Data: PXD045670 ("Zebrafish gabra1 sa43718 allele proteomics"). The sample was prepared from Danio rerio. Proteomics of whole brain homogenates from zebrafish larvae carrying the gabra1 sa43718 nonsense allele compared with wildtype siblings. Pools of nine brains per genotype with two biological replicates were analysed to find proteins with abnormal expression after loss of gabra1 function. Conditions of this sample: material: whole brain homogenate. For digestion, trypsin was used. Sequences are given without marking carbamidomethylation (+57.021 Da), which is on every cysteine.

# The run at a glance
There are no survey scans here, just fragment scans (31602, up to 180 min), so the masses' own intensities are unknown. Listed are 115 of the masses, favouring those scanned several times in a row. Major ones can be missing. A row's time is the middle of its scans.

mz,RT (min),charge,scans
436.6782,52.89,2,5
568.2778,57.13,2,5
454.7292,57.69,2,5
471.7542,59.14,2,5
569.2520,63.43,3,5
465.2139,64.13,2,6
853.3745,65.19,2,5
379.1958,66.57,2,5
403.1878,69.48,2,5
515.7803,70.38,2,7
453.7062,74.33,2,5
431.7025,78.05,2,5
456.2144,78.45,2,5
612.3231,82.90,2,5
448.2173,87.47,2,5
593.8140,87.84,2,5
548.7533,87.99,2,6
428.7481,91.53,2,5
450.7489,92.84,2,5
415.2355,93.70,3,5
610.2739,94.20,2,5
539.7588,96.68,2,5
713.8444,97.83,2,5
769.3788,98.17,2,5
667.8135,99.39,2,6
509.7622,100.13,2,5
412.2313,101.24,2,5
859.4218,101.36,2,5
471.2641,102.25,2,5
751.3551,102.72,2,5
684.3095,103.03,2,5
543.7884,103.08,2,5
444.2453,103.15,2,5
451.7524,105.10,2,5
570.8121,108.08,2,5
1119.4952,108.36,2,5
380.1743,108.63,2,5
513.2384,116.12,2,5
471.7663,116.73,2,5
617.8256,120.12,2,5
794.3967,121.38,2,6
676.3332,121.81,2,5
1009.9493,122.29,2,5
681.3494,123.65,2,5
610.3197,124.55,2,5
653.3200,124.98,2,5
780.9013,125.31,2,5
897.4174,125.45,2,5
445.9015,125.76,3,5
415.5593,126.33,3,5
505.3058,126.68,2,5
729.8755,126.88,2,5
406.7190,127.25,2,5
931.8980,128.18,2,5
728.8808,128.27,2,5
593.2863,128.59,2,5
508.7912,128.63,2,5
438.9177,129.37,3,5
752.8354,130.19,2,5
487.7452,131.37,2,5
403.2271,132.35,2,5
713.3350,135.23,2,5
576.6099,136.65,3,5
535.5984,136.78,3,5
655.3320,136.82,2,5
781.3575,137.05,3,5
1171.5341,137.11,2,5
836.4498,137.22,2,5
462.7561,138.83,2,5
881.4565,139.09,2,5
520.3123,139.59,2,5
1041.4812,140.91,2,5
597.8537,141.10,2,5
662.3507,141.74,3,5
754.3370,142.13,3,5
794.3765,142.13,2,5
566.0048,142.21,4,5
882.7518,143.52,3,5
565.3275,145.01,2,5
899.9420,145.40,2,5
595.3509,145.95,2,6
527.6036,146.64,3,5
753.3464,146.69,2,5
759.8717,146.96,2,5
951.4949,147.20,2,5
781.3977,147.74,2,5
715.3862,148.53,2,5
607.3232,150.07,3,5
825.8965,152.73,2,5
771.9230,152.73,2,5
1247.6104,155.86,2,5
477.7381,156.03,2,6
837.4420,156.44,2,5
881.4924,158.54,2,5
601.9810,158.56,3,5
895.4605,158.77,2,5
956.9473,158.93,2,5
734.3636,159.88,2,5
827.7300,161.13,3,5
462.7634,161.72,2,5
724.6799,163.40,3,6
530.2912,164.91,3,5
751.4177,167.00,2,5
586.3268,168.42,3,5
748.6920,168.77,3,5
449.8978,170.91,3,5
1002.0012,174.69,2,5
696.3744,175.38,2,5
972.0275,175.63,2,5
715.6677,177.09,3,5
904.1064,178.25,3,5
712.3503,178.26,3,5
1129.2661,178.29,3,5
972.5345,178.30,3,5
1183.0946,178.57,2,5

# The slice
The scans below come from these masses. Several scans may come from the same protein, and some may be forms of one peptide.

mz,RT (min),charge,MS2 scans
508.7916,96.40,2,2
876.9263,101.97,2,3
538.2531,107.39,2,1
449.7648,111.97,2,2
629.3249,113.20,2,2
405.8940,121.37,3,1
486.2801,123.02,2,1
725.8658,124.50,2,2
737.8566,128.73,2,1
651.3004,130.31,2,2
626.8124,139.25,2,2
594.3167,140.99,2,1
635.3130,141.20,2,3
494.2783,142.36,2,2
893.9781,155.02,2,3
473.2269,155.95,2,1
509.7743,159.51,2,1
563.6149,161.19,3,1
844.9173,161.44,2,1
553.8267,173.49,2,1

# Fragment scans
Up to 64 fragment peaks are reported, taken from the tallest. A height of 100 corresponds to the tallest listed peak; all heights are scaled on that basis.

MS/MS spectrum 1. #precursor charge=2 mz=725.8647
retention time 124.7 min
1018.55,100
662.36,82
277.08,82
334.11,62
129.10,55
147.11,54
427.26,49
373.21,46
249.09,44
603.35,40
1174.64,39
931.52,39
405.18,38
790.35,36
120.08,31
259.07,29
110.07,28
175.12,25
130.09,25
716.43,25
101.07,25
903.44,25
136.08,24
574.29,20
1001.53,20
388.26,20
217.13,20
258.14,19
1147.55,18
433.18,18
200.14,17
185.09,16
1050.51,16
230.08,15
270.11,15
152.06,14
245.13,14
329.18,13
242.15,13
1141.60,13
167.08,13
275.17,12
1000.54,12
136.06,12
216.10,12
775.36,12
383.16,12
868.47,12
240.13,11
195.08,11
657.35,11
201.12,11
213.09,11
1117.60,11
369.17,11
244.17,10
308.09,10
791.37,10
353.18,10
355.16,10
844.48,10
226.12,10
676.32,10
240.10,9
Call: M(+15.99)EGVSSQLSQLQK [99%]
Protein: Lamin A (lmna, B3DKC5)
Fragment ions: y1 +K (147.11); y2 +Q (275.17); y3 +L (388.26); y5 +SQ (603.35); y6 +L (716.43); y7 +Q (844.48); y8 +S (931.52); y9 +S (1018.55); y11 +GV (1174.64); b2 +M(+15.99)E (277.08); b3 +G (334.11); b4 +V (433.18); y1-18 (129.10); y1-17 (130.09); y2-17 (258.14); y9-18 (1000.54); y9-17 (1001.53); b2-64 (213.09); b2-18 (259.07); b3-64 (270.11); a2 (249.09); a4 (405.18); int LS (201.12); int SQ (216.10); int QL (242.15); int SQL (329.18); imm(Q) (101.07)
Apparently also in the isolation window: ESSPFINSTDPEK, 2+, precursor 725.84. Ions: y3 (373.21); y6 (676.32); b7 (775.36); y7 (790.35); y8 (903.44); y9 (1050.51)

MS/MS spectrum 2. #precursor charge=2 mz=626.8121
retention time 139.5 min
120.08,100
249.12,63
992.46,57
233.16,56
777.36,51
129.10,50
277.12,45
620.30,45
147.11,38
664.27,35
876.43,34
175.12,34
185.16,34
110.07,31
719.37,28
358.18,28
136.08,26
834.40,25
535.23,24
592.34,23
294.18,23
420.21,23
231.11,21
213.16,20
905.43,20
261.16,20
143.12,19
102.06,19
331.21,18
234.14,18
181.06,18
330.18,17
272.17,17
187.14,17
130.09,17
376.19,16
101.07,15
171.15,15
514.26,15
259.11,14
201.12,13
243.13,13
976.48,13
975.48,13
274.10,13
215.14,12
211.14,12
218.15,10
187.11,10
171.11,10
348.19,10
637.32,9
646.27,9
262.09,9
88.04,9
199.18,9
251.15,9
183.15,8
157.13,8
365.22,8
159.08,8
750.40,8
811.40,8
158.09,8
Call: LFSADVSSDVGR [99%]
Protein: UDP-glucuronosyltransferase (ugt1a7, D3XD58)
Fragment ions: y1 +R (175.12); y3 +VG (331.21); y6 +SSD (620.30); y7 +V (719.37); y8 +D (834.40); y9 +A (905.43); y10 +S (992.46); b2 +LF (261.16); b3 +S (348.19); y1-17 (158.09); b3-18 (330.18); a2 (233.16); int SAD (274.10); imm(D) (88.04); imm(F) (120.08)

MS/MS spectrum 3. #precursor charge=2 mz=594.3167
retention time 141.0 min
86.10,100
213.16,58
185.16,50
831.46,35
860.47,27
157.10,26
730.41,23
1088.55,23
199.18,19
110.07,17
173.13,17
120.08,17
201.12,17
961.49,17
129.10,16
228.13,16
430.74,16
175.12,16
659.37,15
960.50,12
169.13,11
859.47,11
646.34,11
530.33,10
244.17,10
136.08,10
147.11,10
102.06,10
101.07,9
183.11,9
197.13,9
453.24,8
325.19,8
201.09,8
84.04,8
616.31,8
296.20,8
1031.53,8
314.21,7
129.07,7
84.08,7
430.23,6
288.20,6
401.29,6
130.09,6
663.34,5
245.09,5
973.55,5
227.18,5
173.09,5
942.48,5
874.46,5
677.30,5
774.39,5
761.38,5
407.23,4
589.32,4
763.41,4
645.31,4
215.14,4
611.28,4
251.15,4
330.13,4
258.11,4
Call: VGAETAEELIR [99%]
Protein: Synaptosomal-associated protein 29 isoform X1 (snap29, A0AC58G757)
Fragment ions: y1 +R (175.12); y2 +I (288.20); y3 +L (401.29); y4 +E (530.33); y5 +E (659.37); y6 +A (730.41); y7 +T (831.46); y8 +E (960.50); y9 +A (1031.53); y10 +G (1088.55); b2 +VG (157.10); b3 +A (228.13); y7-18^2 (407.23); y8-18 (942.48); a2 (129.10); int GAE (258.11); int AEE (330.13); imm(E-18) (84.04); imm(L/I) (86.10); imm(E) (102.06)
Apparently also in the isolation window: IISIDGNLASGK, 2+, precursor 594.34. Ions: y1 (147.11); b2 (227.18); b3 (314.21); y8 (761.38); y9 (874.46); y10 (961.49)

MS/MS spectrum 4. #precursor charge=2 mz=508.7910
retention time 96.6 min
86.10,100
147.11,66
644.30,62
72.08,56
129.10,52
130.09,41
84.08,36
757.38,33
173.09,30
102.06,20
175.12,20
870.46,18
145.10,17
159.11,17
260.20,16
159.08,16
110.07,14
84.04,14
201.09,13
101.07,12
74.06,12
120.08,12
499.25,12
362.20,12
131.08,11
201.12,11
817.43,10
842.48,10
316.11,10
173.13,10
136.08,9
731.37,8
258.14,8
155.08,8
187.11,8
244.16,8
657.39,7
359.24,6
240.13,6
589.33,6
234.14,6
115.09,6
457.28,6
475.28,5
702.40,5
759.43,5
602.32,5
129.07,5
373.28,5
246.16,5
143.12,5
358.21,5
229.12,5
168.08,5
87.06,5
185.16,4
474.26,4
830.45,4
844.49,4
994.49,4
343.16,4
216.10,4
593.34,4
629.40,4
Call: ASRAEEILK [75%] / TATNLQQLK [20%]
Another sequence also explains some of the peaks.
Fragment ions (first sequence): y1 +K (147.11); y2 +L (260.20); y3 +I (373.28); y6 +AEE (702.40); b2 +AS (159.08); b6 (644.30); b7 +I (757.38); b8 +L (870.46); y1-18 (129.10); y1-17 (130.09); a2 (131.08); imm(E-18) (84.04); imm(K-17) (84.08); imm(L/I) (86.10); imm(E) (102.06)
Apparently also in the isolation window: QGVEQDLAR, 2+, precursor 508.26. Ions: y1 (175.12); y2 (246.16); y3 (359.24); y4 (474.26); y5 (602.32); y6 (731.37)

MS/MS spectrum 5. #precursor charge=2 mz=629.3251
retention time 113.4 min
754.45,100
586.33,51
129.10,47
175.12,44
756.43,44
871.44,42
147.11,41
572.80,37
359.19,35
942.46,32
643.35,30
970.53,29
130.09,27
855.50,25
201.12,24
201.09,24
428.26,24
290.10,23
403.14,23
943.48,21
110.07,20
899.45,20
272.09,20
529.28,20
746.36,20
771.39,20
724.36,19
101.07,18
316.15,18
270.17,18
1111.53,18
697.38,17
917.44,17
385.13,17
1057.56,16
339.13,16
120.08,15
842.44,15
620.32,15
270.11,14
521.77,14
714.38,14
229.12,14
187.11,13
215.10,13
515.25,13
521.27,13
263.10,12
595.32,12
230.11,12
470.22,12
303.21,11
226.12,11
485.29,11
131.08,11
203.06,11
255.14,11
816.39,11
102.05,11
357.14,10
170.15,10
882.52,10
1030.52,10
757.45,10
Call: (+42.01)-ASSDVLRQPDK [99%]
Protein: Septin (septin10, Q568B3)
Fragment ions: y1 +K (147.11); y3 +PD (359.19); y5 +RQ (643.35); y6 +L (756.43); y7 +V (855.50); y7^2 (428.26); y8 +D (970.53); y9 +S (1057.56); y9^2 (529.28); y10^2 +S (572.80); b2 +(+42.01)-AS (201.09); b4 +SD (403.14); b7 +VLR (771.39); b8 +Q (899.45); b10 +PD (1111.53); y1-18 (129.10); y1-17 (130.09); y4-17 (470.22); b3-18 (270.11); b4-18 (385.13); precursor-18^2 (620.32); int SSD-18 (272.09); int SSD (290.10); imm(Q) (101.07)

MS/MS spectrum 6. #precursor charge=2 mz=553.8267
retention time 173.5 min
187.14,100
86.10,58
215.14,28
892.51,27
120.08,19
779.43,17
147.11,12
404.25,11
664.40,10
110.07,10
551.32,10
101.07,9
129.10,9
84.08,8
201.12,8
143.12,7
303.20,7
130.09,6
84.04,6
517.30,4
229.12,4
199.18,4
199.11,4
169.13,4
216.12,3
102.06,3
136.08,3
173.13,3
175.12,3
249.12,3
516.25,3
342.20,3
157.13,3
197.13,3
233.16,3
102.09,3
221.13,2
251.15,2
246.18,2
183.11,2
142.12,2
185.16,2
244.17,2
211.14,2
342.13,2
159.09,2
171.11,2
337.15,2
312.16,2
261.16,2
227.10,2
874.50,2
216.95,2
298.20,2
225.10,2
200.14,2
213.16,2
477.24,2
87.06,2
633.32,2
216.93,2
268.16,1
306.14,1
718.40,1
Call: TLLDIFTGVK [99%]
Protein: DNA ligase 3 isoform X1 (lig3, A0AC58JJX5)
Fragment ions: y1 +K (147.11); y2 +V (246.18); y3 +G (303.20); y4 +T (404.25); y5 +F (551.32); y6 +I (664.40); y7 +D (779.43); y8 +L (892.51); b2 +TL (215.14); y1-18 (129.10); y1-17 (130.09); y8-18 (874.50); b2-18 (197.13); a2 (187.14); int LD-28 (201.12); int FT-28 (221.13); int LD (229.12); int IF-28 (233.16); int FT (249.12); int IF (261.16); int FTG (306.14); int LLD (342.20); int DIFT (477.24); imm(K-17) (84.08); imm(L/I) (86.10); imm(F) (120.08)

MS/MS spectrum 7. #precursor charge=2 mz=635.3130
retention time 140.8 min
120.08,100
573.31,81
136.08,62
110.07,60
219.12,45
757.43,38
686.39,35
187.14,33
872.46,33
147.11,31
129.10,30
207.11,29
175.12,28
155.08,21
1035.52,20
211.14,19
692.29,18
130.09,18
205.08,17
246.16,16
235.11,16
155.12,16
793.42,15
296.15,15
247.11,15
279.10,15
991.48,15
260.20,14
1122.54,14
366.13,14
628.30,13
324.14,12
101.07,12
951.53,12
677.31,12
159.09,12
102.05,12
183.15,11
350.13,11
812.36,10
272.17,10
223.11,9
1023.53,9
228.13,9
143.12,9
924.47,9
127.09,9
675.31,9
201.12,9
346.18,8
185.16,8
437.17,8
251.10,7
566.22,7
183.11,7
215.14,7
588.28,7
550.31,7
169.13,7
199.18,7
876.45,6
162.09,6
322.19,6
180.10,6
Call: FSYDAIGQNVR [99%]
Protein: Ependymin (epdl2, F1R8R9)
Fragment ions: y1 +R (175.12); y5 (573.31); y6 +I (686.39); y7 +A (757.43); y8 +D (872.46); y9 +Y (1035.52); y10 +S (1122.54); b2 +FS (235.11); a2 (207.11); int YDA (350.13); int SYD (366.13); int SYDA (437.17); imm(Q) (101.07); imm(F) (120.08); imm(Y) (136.08)

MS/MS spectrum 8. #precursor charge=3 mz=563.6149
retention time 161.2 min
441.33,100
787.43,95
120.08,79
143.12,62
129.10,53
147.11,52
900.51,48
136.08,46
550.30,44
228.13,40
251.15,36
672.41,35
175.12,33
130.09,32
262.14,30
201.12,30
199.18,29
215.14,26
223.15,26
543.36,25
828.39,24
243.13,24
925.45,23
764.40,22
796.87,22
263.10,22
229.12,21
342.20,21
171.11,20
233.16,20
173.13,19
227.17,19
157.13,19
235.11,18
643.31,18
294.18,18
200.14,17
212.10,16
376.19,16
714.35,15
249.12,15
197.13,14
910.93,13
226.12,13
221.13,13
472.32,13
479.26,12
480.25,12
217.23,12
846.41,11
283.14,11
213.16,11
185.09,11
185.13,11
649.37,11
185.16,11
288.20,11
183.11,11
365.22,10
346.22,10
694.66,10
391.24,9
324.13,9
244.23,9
Call: HILDAVDPNAYDAFK [99%]
Protein: DNA ligase 3 isoform X1 (lig3, A0AC58JJX5)
Fragment ions: y1 +K (147.11); y2 +F (294.18); y3 +A (365.22); y3^2 (183.11); y5 +YD (643.31); y6 +A (714.35); y7 +N (828.39); y8 +P (925.45); b2 +HI (251.15); b4 +LD (479.26); b5 +A (550.30); b6 +V (649.37); b7 +D (764.40); y1-18 (129.10); y1-17 (130.09); b3-18 (346.22); a2 (223.15); int PNA (283.14); int ILD (342.20); imm(F) (120.08); imm(Y) (136.08)
Apparently also in the isolation window: GGIIDEAALLR, 2+, precursor 564.32. Ions: y1 (175.12); b3 (228.13); y2 (288.20); y4 (472.32); y5 (543.36); y6 (672.41); y7 (787.43); y8 (900.51)

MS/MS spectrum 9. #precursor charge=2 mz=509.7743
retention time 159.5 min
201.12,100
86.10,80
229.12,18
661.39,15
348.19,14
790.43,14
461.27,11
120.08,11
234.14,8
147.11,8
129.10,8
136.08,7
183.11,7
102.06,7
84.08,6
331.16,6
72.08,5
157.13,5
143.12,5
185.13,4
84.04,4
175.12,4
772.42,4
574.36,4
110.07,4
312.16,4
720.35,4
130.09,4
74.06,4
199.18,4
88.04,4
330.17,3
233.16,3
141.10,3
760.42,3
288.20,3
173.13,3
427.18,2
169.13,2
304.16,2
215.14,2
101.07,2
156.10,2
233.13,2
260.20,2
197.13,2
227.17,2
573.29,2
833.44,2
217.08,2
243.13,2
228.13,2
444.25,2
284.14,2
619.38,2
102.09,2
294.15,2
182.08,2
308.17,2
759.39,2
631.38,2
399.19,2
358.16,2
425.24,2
Call: DLESLLNSK [99%]
Protein: Lamin A (lmna, B3DKC5)
Fragment ions: y1 +K (147.11); y2 +S (234.14); y3 +N (348.19); y4 +L (461.27); y5 +L (574.36); y6 +S (661.39); y7 +E (790.43); b2 +DL (229.12); b3 +E (358.16); y1-18 (129.10); y1-17 (130.09); y3-17 (331.16); y4-17 (444.25); y7-18 (772.42); b4-18 (427.18); a1 (88.04); a2 (201.12); a3 (330.17); int LL-28 (199.18); int LE-28 (215.14); int ES (217.08); int LL (227.17); int LN (228.13); int LE (243.13); imm(E-18) (84.04); imm(K-17) (84.08); imm(L/I) (86.10); imm(E) (102.06)

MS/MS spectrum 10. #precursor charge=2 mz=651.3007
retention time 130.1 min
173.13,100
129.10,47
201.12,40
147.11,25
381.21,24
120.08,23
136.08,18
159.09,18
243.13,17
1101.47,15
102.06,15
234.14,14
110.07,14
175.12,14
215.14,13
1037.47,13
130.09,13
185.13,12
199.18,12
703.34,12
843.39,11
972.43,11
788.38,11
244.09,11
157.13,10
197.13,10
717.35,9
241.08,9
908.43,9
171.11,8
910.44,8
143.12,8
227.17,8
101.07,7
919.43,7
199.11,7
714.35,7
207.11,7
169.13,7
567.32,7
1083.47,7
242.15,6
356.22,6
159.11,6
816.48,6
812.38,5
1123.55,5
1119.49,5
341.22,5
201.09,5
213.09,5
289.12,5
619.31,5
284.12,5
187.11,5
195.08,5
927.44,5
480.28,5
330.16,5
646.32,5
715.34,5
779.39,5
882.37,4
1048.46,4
Call: SLEEEM(+15.99)SVFSK [99%]
Protein: Septin (septin10, Q568B3)
Fragment ions: y1 +K (147.11); y2 +S (234.14); y3 +F (381.21); y4 +V (480.28); y6 +M(+15.99)S (714.35); y7 +E (843.39); y8 +E (972.43); y9 +E (1101.47); b2 +SL (201.12); b3 +E (330.16); y1-18 (129.10); y1-17 (130.09); y7-64 (779.39); y8-64 (908.43); y9-64 (1037.47); a2 (173.13); int SV-28 (159.11); int SV (187.11); int LE-28 (215.14); int LE (243.13); imm(E) (102.06); imm(F) (120.08)

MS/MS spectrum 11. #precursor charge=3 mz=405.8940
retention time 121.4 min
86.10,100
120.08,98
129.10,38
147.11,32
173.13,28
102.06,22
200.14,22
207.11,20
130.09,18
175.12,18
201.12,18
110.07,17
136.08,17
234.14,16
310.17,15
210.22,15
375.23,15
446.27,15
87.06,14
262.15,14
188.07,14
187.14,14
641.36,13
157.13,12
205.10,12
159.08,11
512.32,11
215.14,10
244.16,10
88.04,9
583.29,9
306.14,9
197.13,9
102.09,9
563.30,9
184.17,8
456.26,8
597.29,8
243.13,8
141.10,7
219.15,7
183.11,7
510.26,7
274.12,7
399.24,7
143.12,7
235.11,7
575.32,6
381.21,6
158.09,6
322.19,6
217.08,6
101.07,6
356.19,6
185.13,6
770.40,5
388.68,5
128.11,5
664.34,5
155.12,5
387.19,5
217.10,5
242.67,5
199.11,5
Call: IRELEEALSR [99%]
Protein: Lamin A (lmna, B3DKC5)
Fragment ions: y1 +R (175.12); y2 +S (262.15); y3 +L (375.23); y4 +A (446.27); y5 +E (575.32); b3 +IRE (399.24); b4 +L (512.32); b5 +E (641.36); b6 +E (770.40); y1-17 (158.09); imm(L/I) (86.10); imm(E) (102.06)

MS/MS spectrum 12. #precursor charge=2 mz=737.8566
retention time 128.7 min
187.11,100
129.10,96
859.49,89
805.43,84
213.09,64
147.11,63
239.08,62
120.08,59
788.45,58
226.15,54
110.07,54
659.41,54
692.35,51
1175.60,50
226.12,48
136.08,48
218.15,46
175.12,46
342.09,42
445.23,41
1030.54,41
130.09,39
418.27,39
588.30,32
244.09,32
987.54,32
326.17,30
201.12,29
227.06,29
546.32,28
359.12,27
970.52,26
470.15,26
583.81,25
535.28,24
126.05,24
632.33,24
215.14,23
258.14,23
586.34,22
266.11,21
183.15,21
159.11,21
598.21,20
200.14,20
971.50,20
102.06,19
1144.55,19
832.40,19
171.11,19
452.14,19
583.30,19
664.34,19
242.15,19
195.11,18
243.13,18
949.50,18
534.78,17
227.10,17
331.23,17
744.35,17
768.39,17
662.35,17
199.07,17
Call: EDDQQAELQSIAK [99%]
Protein: DNA ligase 3 isoform X1 (lig3, A0AC58JJX5)
Fragment ions: y1 +K (147.11); y2 +A (218.15); y3 +I (331.23); y4 +S (418.27); y5 +Q (546.32); y6 +L (659.41); y7 +E (788.45); y8 +A (859.49); y9 +Q (987.54); y1-18 (129.10); y1-17 (130.09); y2-18 (200.14); y2-17 (201.12); y9-17 (970.52); b2-18 (227.06); b3-18 (342.09); b4-18 (470.15); b5-18 (598.21); a1 (102.06); int DDQ (359.12)

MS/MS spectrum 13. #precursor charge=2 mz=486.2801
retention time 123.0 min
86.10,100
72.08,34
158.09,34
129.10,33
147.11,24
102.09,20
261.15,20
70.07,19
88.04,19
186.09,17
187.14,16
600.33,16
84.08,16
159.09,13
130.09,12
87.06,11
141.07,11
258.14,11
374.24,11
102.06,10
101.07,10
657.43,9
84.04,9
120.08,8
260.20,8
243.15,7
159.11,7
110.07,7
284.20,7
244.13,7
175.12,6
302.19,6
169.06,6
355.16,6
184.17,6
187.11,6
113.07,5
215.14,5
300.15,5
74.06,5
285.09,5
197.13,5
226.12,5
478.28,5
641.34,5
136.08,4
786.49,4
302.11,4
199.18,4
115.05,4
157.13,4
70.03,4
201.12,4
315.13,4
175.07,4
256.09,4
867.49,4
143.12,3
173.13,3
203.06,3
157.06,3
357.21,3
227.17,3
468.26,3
Call: NAEGLLLNK [99%]
Protein: UDP-glucuronosyltransferase (ugt1a7, D3XD58)
Fragment ions: y1 +K (147.11); y2 +N (261.15); y3 +L (374.24); y6 +GLL (657.43); b2 +NA (186.09); b3 +E (315.13); y1-18 (129.10); y1-17 (130.09); y2-18 (243.15); y2-17 (244.13); y3-17 (357.21); b2-17 (169.06); a1 (87.06); a2 (158.09); int GLL (284.20); int EGL (300.15); imm(E-18) (84.04); imm(K-17) (84.08); imm(L/I) (86.10); imm(E) (102.06)

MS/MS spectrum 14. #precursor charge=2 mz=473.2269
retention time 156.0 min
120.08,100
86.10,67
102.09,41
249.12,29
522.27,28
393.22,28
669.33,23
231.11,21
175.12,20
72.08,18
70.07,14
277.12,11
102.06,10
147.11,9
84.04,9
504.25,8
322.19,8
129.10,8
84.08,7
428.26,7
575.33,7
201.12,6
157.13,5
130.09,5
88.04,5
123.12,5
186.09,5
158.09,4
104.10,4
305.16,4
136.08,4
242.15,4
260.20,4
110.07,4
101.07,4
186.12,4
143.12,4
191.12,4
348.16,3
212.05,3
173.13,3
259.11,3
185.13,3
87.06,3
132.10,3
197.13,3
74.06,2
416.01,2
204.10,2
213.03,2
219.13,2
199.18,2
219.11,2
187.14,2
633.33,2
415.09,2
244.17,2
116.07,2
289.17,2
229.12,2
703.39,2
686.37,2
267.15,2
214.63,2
Call: EFFEAFR [99%]
Protein: UDP-glucuronosyltransferase (ugt1a7, D3XD58)
Fragment ions: y1 +R (175.12); y2 +F (322.19); y3 +A (393.22); y4 +E (522.27); y5 +F (669.33); b2 +EF (277.12); y1-17 (158.09); y2-17 (305.16); y4-18 (504.25); b2-18 (259.11); a1 (102.06); a2 (249.12); int AF-28 (191.12); int AF (219.11); int FEA (348.16); imm(E-18) (84.04); imm(F) (120.08)

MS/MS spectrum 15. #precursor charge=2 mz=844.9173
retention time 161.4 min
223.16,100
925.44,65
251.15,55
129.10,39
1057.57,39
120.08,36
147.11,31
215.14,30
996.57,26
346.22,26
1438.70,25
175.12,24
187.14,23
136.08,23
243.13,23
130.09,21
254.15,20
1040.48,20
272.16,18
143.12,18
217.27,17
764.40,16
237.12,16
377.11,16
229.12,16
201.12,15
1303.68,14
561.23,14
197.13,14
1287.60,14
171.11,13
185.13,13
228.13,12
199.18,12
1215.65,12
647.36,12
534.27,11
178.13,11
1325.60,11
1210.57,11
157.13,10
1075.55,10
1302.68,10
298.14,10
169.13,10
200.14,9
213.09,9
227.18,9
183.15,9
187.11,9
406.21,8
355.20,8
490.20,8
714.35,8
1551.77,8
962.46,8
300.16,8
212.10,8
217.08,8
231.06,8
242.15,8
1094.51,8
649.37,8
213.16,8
Same neutral mass as scan 8, in a different charge state and at about the same time. Recurring here: scan 8's b2, b6, b7, y1, y6 and y8.
Call: HILDAVDPNAYDAFK [99%]
Protein: DNA ligase 3 isoform X1 (lig3, A0AC58JJX5)
Fragment ions: y1 +K (147.11); y6 (714.35); y8 +PN (925.44); y9 +D (1040.48); y11 +AV (1210.57); y12 +D (1325.60); y13 +L (1438.70); y14 +I (1551.77); b2 +HI (251.15); b6 (649.37); b7 +D (764.40); y1-18 (129.10); y1-17 (130.09); b3-18 (346.22); a2 (223.16); int AV-28 (143.12); int AV (171.11); int IL-28 (199.18); int LD-28 (201.12); int PN (212.10); int DP (213.09); int IL (227.18); int LD (229.12); int LDA (300.16); int PNAYD (561.23); imm(F) (120.08); imm(Y) (136.08)

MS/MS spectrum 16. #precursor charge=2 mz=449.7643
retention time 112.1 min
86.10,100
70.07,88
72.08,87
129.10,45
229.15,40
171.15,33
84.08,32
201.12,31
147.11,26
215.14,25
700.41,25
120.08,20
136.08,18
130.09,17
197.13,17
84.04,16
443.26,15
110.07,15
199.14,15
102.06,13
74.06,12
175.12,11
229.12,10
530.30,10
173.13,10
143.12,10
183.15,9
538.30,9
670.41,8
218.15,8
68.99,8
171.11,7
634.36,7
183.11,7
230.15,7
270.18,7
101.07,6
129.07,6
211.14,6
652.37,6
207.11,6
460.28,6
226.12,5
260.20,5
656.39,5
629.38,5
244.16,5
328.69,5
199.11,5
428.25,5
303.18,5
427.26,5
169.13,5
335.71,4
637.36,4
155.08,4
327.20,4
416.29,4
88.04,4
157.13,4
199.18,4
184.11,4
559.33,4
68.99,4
Call: VEPILEAK [90%]
Protein: WASH complex subunit 2 isoform X6 (washc2c, A0A8M9PU38)
Fragment ions: y1 +K (147.11); y2 +A (218.15); y4 +LE (460.28); y6 +PI (670.41); y6^2 (335.71); b2 +VE (229.12); y1-18 (129.10); y1-17 (130.09); y6-17^2 (327.20); a2 (201.12); int PI-28 (183.15); int PI (211.14); int ILEA (427.26); imm(P) (70.07); imm(V) (72.08); imm(E-18) (84.04); imm(K-17) (84.08); imm(L/I) (86.10); imm(E) (102.06)

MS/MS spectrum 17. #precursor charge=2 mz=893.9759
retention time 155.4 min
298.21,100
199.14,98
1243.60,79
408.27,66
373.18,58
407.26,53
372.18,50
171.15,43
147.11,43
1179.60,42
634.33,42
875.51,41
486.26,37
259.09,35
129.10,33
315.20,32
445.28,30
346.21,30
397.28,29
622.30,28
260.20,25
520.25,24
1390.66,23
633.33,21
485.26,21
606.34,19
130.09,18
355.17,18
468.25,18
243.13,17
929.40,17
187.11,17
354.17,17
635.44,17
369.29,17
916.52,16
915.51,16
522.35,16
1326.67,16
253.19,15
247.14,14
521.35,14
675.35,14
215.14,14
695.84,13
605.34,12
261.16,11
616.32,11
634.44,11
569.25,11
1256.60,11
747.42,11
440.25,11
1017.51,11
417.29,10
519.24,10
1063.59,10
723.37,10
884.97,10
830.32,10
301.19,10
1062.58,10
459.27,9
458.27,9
Call: VVVVFPEENVNM(+15.99)VPAK [99%]
Protein: UDP-glucuronosyltransferase (ugt1a7, D3XD58)
Fragment ions: y1 +K (147.11); y3 +PA (315.20); y6 +NM(+15.99)V (675.35); y9 +ENV (1017.51); y11 +PE (1243.60); y11^2 (622.30); y12 +F (1390.66); y12^2 (695.84); b2 +VV (199.14); b3 +V (298.21); b4 +V (397.28); y1-18 (129.10); y1-17 (130.09); y11-64 (1179.60); y12-64 (1326.67); a2 (171.15); a4 (369.29); precursor-18^2 (884.97); int VVF (346.21); int VVVF (445.28); int PEENV (569.25)

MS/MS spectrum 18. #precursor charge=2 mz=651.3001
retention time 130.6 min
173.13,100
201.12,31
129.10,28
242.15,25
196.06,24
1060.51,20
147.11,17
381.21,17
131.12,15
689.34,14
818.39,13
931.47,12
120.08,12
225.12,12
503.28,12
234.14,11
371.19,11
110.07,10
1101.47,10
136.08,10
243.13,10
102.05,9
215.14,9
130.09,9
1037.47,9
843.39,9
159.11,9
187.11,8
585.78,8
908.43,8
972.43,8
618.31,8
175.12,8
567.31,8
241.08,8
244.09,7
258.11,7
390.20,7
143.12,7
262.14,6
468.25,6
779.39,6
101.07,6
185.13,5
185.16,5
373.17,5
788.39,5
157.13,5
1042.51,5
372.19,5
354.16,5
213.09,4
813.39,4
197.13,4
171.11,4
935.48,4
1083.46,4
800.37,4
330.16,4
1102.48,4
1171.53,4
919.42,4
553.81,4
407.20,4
The same precursor as scan 10 and at about the same time. The peaks in common include scan 10's b2, b3, y1, y2, y3, y7, y8 and y9.
Call: SLEEEM(+15.99)SVFSK [99%]
Protein: Septin (septin10, Q568B3)
Fragment ions: y1 +K (147.11); y2 +S (234.14); y3 +F (381.21); y5 +SV (567.31); y7 +EM(+15.99) (843.39); y8 +E (972.43); y9 +E (1101.47); b2 +SL (201.12); b3 +E (330.16); y1-18 (129.10); y1-17 (130.09); y7-64 (779.39); y8-64 (908.43); y9-64 (1037.47); y9-18 (1083.46); a2 (173.13); imm(E) (102.05); imm(F) (120.08)
Apparently also in the isolation window: IQELEADLQDK, 2+, precursor 651.33. Ions: b2 (242.15); y2 (262.14); b3 (371.19); y3 (390.20); y4 (503.28); y5 (618.31); y6 (689.34); y7 (818.39); y8 (931.47); y9 (1060.51)

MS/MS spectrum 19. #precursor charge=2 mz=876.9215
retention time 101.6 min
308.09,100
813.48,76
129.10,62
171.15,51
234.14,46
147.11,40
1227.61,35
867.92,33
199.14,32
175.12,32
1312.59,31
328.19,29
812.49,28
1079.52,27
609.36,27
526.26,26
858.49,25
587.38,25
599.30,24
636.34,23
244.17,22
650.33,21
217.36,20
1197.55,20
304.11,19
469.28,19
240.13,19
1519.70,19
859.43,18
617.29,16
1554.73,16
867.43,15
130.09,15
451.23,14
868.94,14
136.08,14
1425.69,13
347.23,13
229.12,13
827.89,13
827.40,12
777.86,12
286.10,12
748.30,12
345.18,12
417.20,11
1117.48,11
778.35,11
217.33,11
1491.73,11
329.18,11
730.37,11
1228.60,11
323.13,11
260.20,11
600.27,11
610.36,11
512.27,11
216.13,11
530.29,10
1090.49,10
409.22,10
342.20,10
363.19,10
Call: VVEIDSGRQQDYESK [99%]
Protein: Lamin A (lmna, B3DKC5)
Fragment ions: y1 +K (147.11); y2 +S (234.14); y3 +E (363.19); y4 +Y (526.26); y10 (1197.55); y11 +D (1312.59); y13 +EI (1554.73); y13^2 (777.86); y14^2 +V (827.40); b2 +VV (199.14); b3 +E (328.19); b11 (1227.61); b13 +YE (1519.70); y1-18 (129.10); y1-17 (130.09); y2-18 (216.13); y3-18 (345.18); a2 (171.15); precursor-18^2 (867.92); int VEI (342.20); imm(Y) (136.08)

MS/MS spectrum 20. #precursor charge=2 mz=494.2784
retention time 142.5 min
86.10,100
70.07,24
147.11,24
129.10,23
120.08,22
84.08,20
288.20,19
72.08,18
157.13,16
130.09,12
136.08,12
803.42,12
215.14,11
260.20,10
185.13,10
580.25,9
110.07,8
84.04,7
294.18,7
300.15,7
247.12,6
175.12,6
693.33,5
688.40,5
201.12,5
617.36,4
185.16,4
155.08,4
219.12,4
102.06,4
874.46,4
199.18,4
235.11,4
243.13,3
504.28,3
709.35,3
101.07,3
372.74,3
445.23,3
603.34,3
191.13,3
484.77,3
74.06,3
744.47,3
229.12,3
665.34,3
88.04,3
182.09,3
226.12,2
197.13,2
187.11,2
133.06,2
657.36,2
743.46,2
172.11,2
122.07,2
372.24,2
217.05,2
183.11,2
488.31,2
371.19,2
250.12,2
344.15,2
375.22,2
Call: LADALTDLR [99%]
Protein: Lamin A (lmna, B3DKC5)
Fragment ions: y1 +R (175.12); y2 +L (288.20); y4 +TD (504.28); y5 +L (617.36); y6 +A (688.40); y7 +D (803.42); y8 +A (874.46); b2 +LA (185.13); b3 +D (300.15); b4 +A (371.19); a2 (157.13); imm(T) (74.06); imm(L/I) (86.10); imm(D) (88.04)

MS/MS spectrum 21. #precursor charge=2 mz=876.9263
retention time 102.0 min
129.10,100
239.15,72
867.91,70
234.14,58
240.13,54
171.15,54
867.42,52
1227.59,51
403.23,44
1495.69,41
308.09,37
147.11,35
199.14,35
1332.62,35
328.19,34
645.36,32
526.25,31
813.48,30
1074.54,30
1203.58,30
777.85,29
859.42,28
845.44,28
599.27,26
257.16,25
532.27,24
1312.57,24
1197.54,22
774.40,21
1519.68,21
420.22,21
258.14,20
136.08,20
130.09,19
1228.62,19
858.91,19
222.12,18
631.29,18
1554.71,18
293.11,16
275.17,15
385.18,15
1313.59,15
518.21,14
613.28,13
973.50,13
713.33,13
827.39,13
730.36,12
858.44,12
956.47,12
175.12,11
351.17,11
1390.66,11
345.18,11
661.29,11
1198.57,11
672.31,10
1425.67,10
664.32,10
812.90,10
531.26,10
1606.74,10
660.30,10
The same precursor as scan 19 and at about the same time. Shared peaks include that scan's y1, y2, y4, y10, y11, y13, y13^2 and y14^2.
Call: VVEIDSGRQQDYESK [99%]
Protein: Lamin A (lmna, B3DKC5)
Fragment ions: y1 +K (147.11); y2 +S (234.14); y4 +YE (526.25); y10 (1197.54); y10^2 (599.27); y11 +D (1312.57); y12 +I (1425.67); y12^2 (713.33); y13 +E (1554.71); y13^2 (777.85); y14^2 +V (827.39); b2 +VV (199.14); b3 +E (328.19); b11 (1227.59); b12 +Y (1390.66); b13 +E (1519.68); b14 +S (1606.74); y1-18 (129.10); y1-17 (130.09); y3-18 (345.18); a2 (171.15); precursor-18^2 (867.91); imm(Y) (136.08)
Apparently also in the isolation window: QKYEETQAELEGAQK, 2+, precursor 876.43. Ions: b2 (257.16); y2 (275.17); b3 (420.22); y5 (532.27); y6 (645.36); y7 (774.40); y8 (845.44); y9 (973.50); y10 (1074.54); y11 (1203.58); y12 (1332.62); y13 (1495.69)

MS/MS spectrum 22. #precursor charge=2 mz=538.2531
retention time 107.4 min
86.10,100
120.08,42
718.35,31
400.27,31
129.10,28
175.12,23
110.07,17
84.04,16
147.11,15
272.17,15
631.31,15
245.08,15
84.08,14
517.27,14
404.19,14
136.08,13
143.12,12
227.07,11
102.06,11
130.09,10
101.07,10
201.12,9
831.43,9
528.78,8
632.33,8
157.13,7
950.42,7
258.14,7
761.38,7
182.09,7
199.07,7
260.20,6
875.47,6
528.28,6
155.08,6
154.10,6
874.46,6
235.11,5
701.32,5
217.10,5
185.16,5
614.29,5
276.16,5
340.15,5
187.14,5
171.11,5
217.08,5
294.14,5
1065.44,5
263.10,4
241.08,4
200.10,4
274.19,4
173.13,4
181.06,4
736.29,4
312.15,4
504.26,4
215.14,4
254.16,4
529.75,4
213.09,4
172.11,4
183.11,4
Call: EDLSNLNDR [99%]
Protein: Lamin A (lmna, B3DKC5)
Fragment ions: y1 +R (175.12); y3 +ND (404.19); y4 +L (517.27); y5 +N (631.31); y6 +S (718.35); y7 +L (831.43); b2 +ED (245.08); y5-17 (614.29); y6-17 (701.32); b2-18 (227.07); b3-18 (340.15); a1 (102.06); a2 (217.08); imm(E-18) (84.04); imm(L/I) (86.10)

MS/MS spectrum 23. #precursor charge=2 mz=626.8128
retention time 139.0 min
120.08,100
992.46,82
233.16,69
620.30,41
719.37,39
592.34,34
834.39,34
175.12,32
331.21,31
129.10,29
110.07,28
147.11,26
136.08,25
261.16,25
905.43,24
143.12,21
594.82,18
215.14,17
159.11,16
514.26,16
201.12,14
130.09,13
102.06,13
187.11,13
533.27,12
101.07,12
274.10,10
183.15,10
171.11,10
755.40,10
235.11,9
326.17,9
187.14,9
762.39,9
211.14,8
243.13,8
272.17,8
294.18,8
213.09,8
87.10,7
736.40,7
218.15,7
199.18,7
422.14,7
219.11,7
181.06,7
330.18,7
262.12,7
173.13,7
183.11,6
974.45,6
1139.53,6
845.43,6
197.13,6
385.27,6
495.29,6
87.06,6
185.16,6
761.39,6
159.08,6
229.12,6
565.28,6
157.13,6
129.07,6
Same precursor as scan 2 and at about the same time. Shared peaks include that scan's b2, y1, y3, y6, y7, y8, y9 and y10.
Call: LFSADVSSDVGR [99%]
Protein: UDP-glucuronosyltransferase (ugt1a7, D3XD58)
Fragment ions: y1 +R (175.12); y3 +VG (331.21); y5 +SD (533.27); y6 +S (620.30); y7 +V (719.37); y8 +D (834.39); y9 +A (905.43); y10 +S (992.46); y11 +F (1139.53); b2 +LF (261.16); y10-18 (974.45); b3-18 (330.18); a2 (233.16); int SA (159.08); int VS-28 (159.11); int VS (187.11); int FS (235.11); int SAD (274.10); imm(F) (120.08)

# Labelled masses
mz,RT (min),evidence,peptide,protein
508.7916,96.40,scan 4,ASRAEEILK (uncertain),-
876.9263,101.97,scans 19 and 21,VVEIDSGRQQDYESK,lmna
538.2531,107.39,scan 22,EDLSNLNDR,lmna
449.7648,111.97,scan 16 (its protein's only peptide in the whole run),VEPILEAK,washc2c (rests on one peptide)
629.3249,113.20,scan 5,(+42.01)-ASSDVLRQPDK,septin10
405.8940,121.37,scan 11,IRELEEALSR,lmna
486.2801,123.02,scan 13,NAEGLLLNK,ugt1a7
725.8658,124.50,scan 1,M(+15.99)EGVSSQLSQLQK,lmna
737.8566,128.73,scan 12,EDDQQAELQSIAK,lig3
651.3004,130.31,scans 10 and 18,SLEEEM(+15.99)SVFSK,septin10
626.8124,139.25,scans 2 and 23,LFSADVSSDVGR,ugt1a7
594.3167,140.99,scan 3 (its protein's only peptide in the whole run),VGAETAEELIR,snap29 (rests on one peptide)
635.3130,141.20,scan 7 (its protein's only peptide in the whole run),FSYDAIGQNVR,epdl2 (rests on one peptide)
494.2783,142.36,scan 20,LADALTDLR,lmna
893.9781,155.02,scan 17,VVVVFPEENVNM(+15.99)VPAK,ugt1a7
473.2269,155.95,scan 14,EFFEAFR,ugt1a7
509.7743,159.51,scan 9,DLESLLNSK,lmna
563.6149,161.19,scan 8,HILDAVDPNAYDAFK,lig3
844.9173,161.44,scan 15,HILDAVDPNAYDAFK,lig3
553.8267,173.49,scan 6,TLLDIFTGVK,lig3

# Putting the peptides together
- Scans 1, 9, 11, 19, 20, 21 and 22: 6 peptides of Lamin A (lmna, B3DKC5). These scans cover residues 30-38, 133-141, 223-246, 296-308 and 317-326 of its 659 residues.
- Scans 2, 13, 14, 17 and 23: 4 peptides of UDP-glucuronosyltransferase (ugt1a7, D3XD58). These scans cover residues 55-70, 97-108, 126-134 and 321-327 of its 527 residues.
- Scans 5, 10 and 18: 2 peptides of Septin (septin10, Q568B3). These scans cover residues 2-12 and 388-398 of its 429 residues.
- Scans 6, 8, 12 and 15: 3 peptides of DNA ligase 3 isoform X1 (lig3, A0AC58JJX5). These scans cover residues 389-401, 427-441 and 935-944 of its 1011 residues.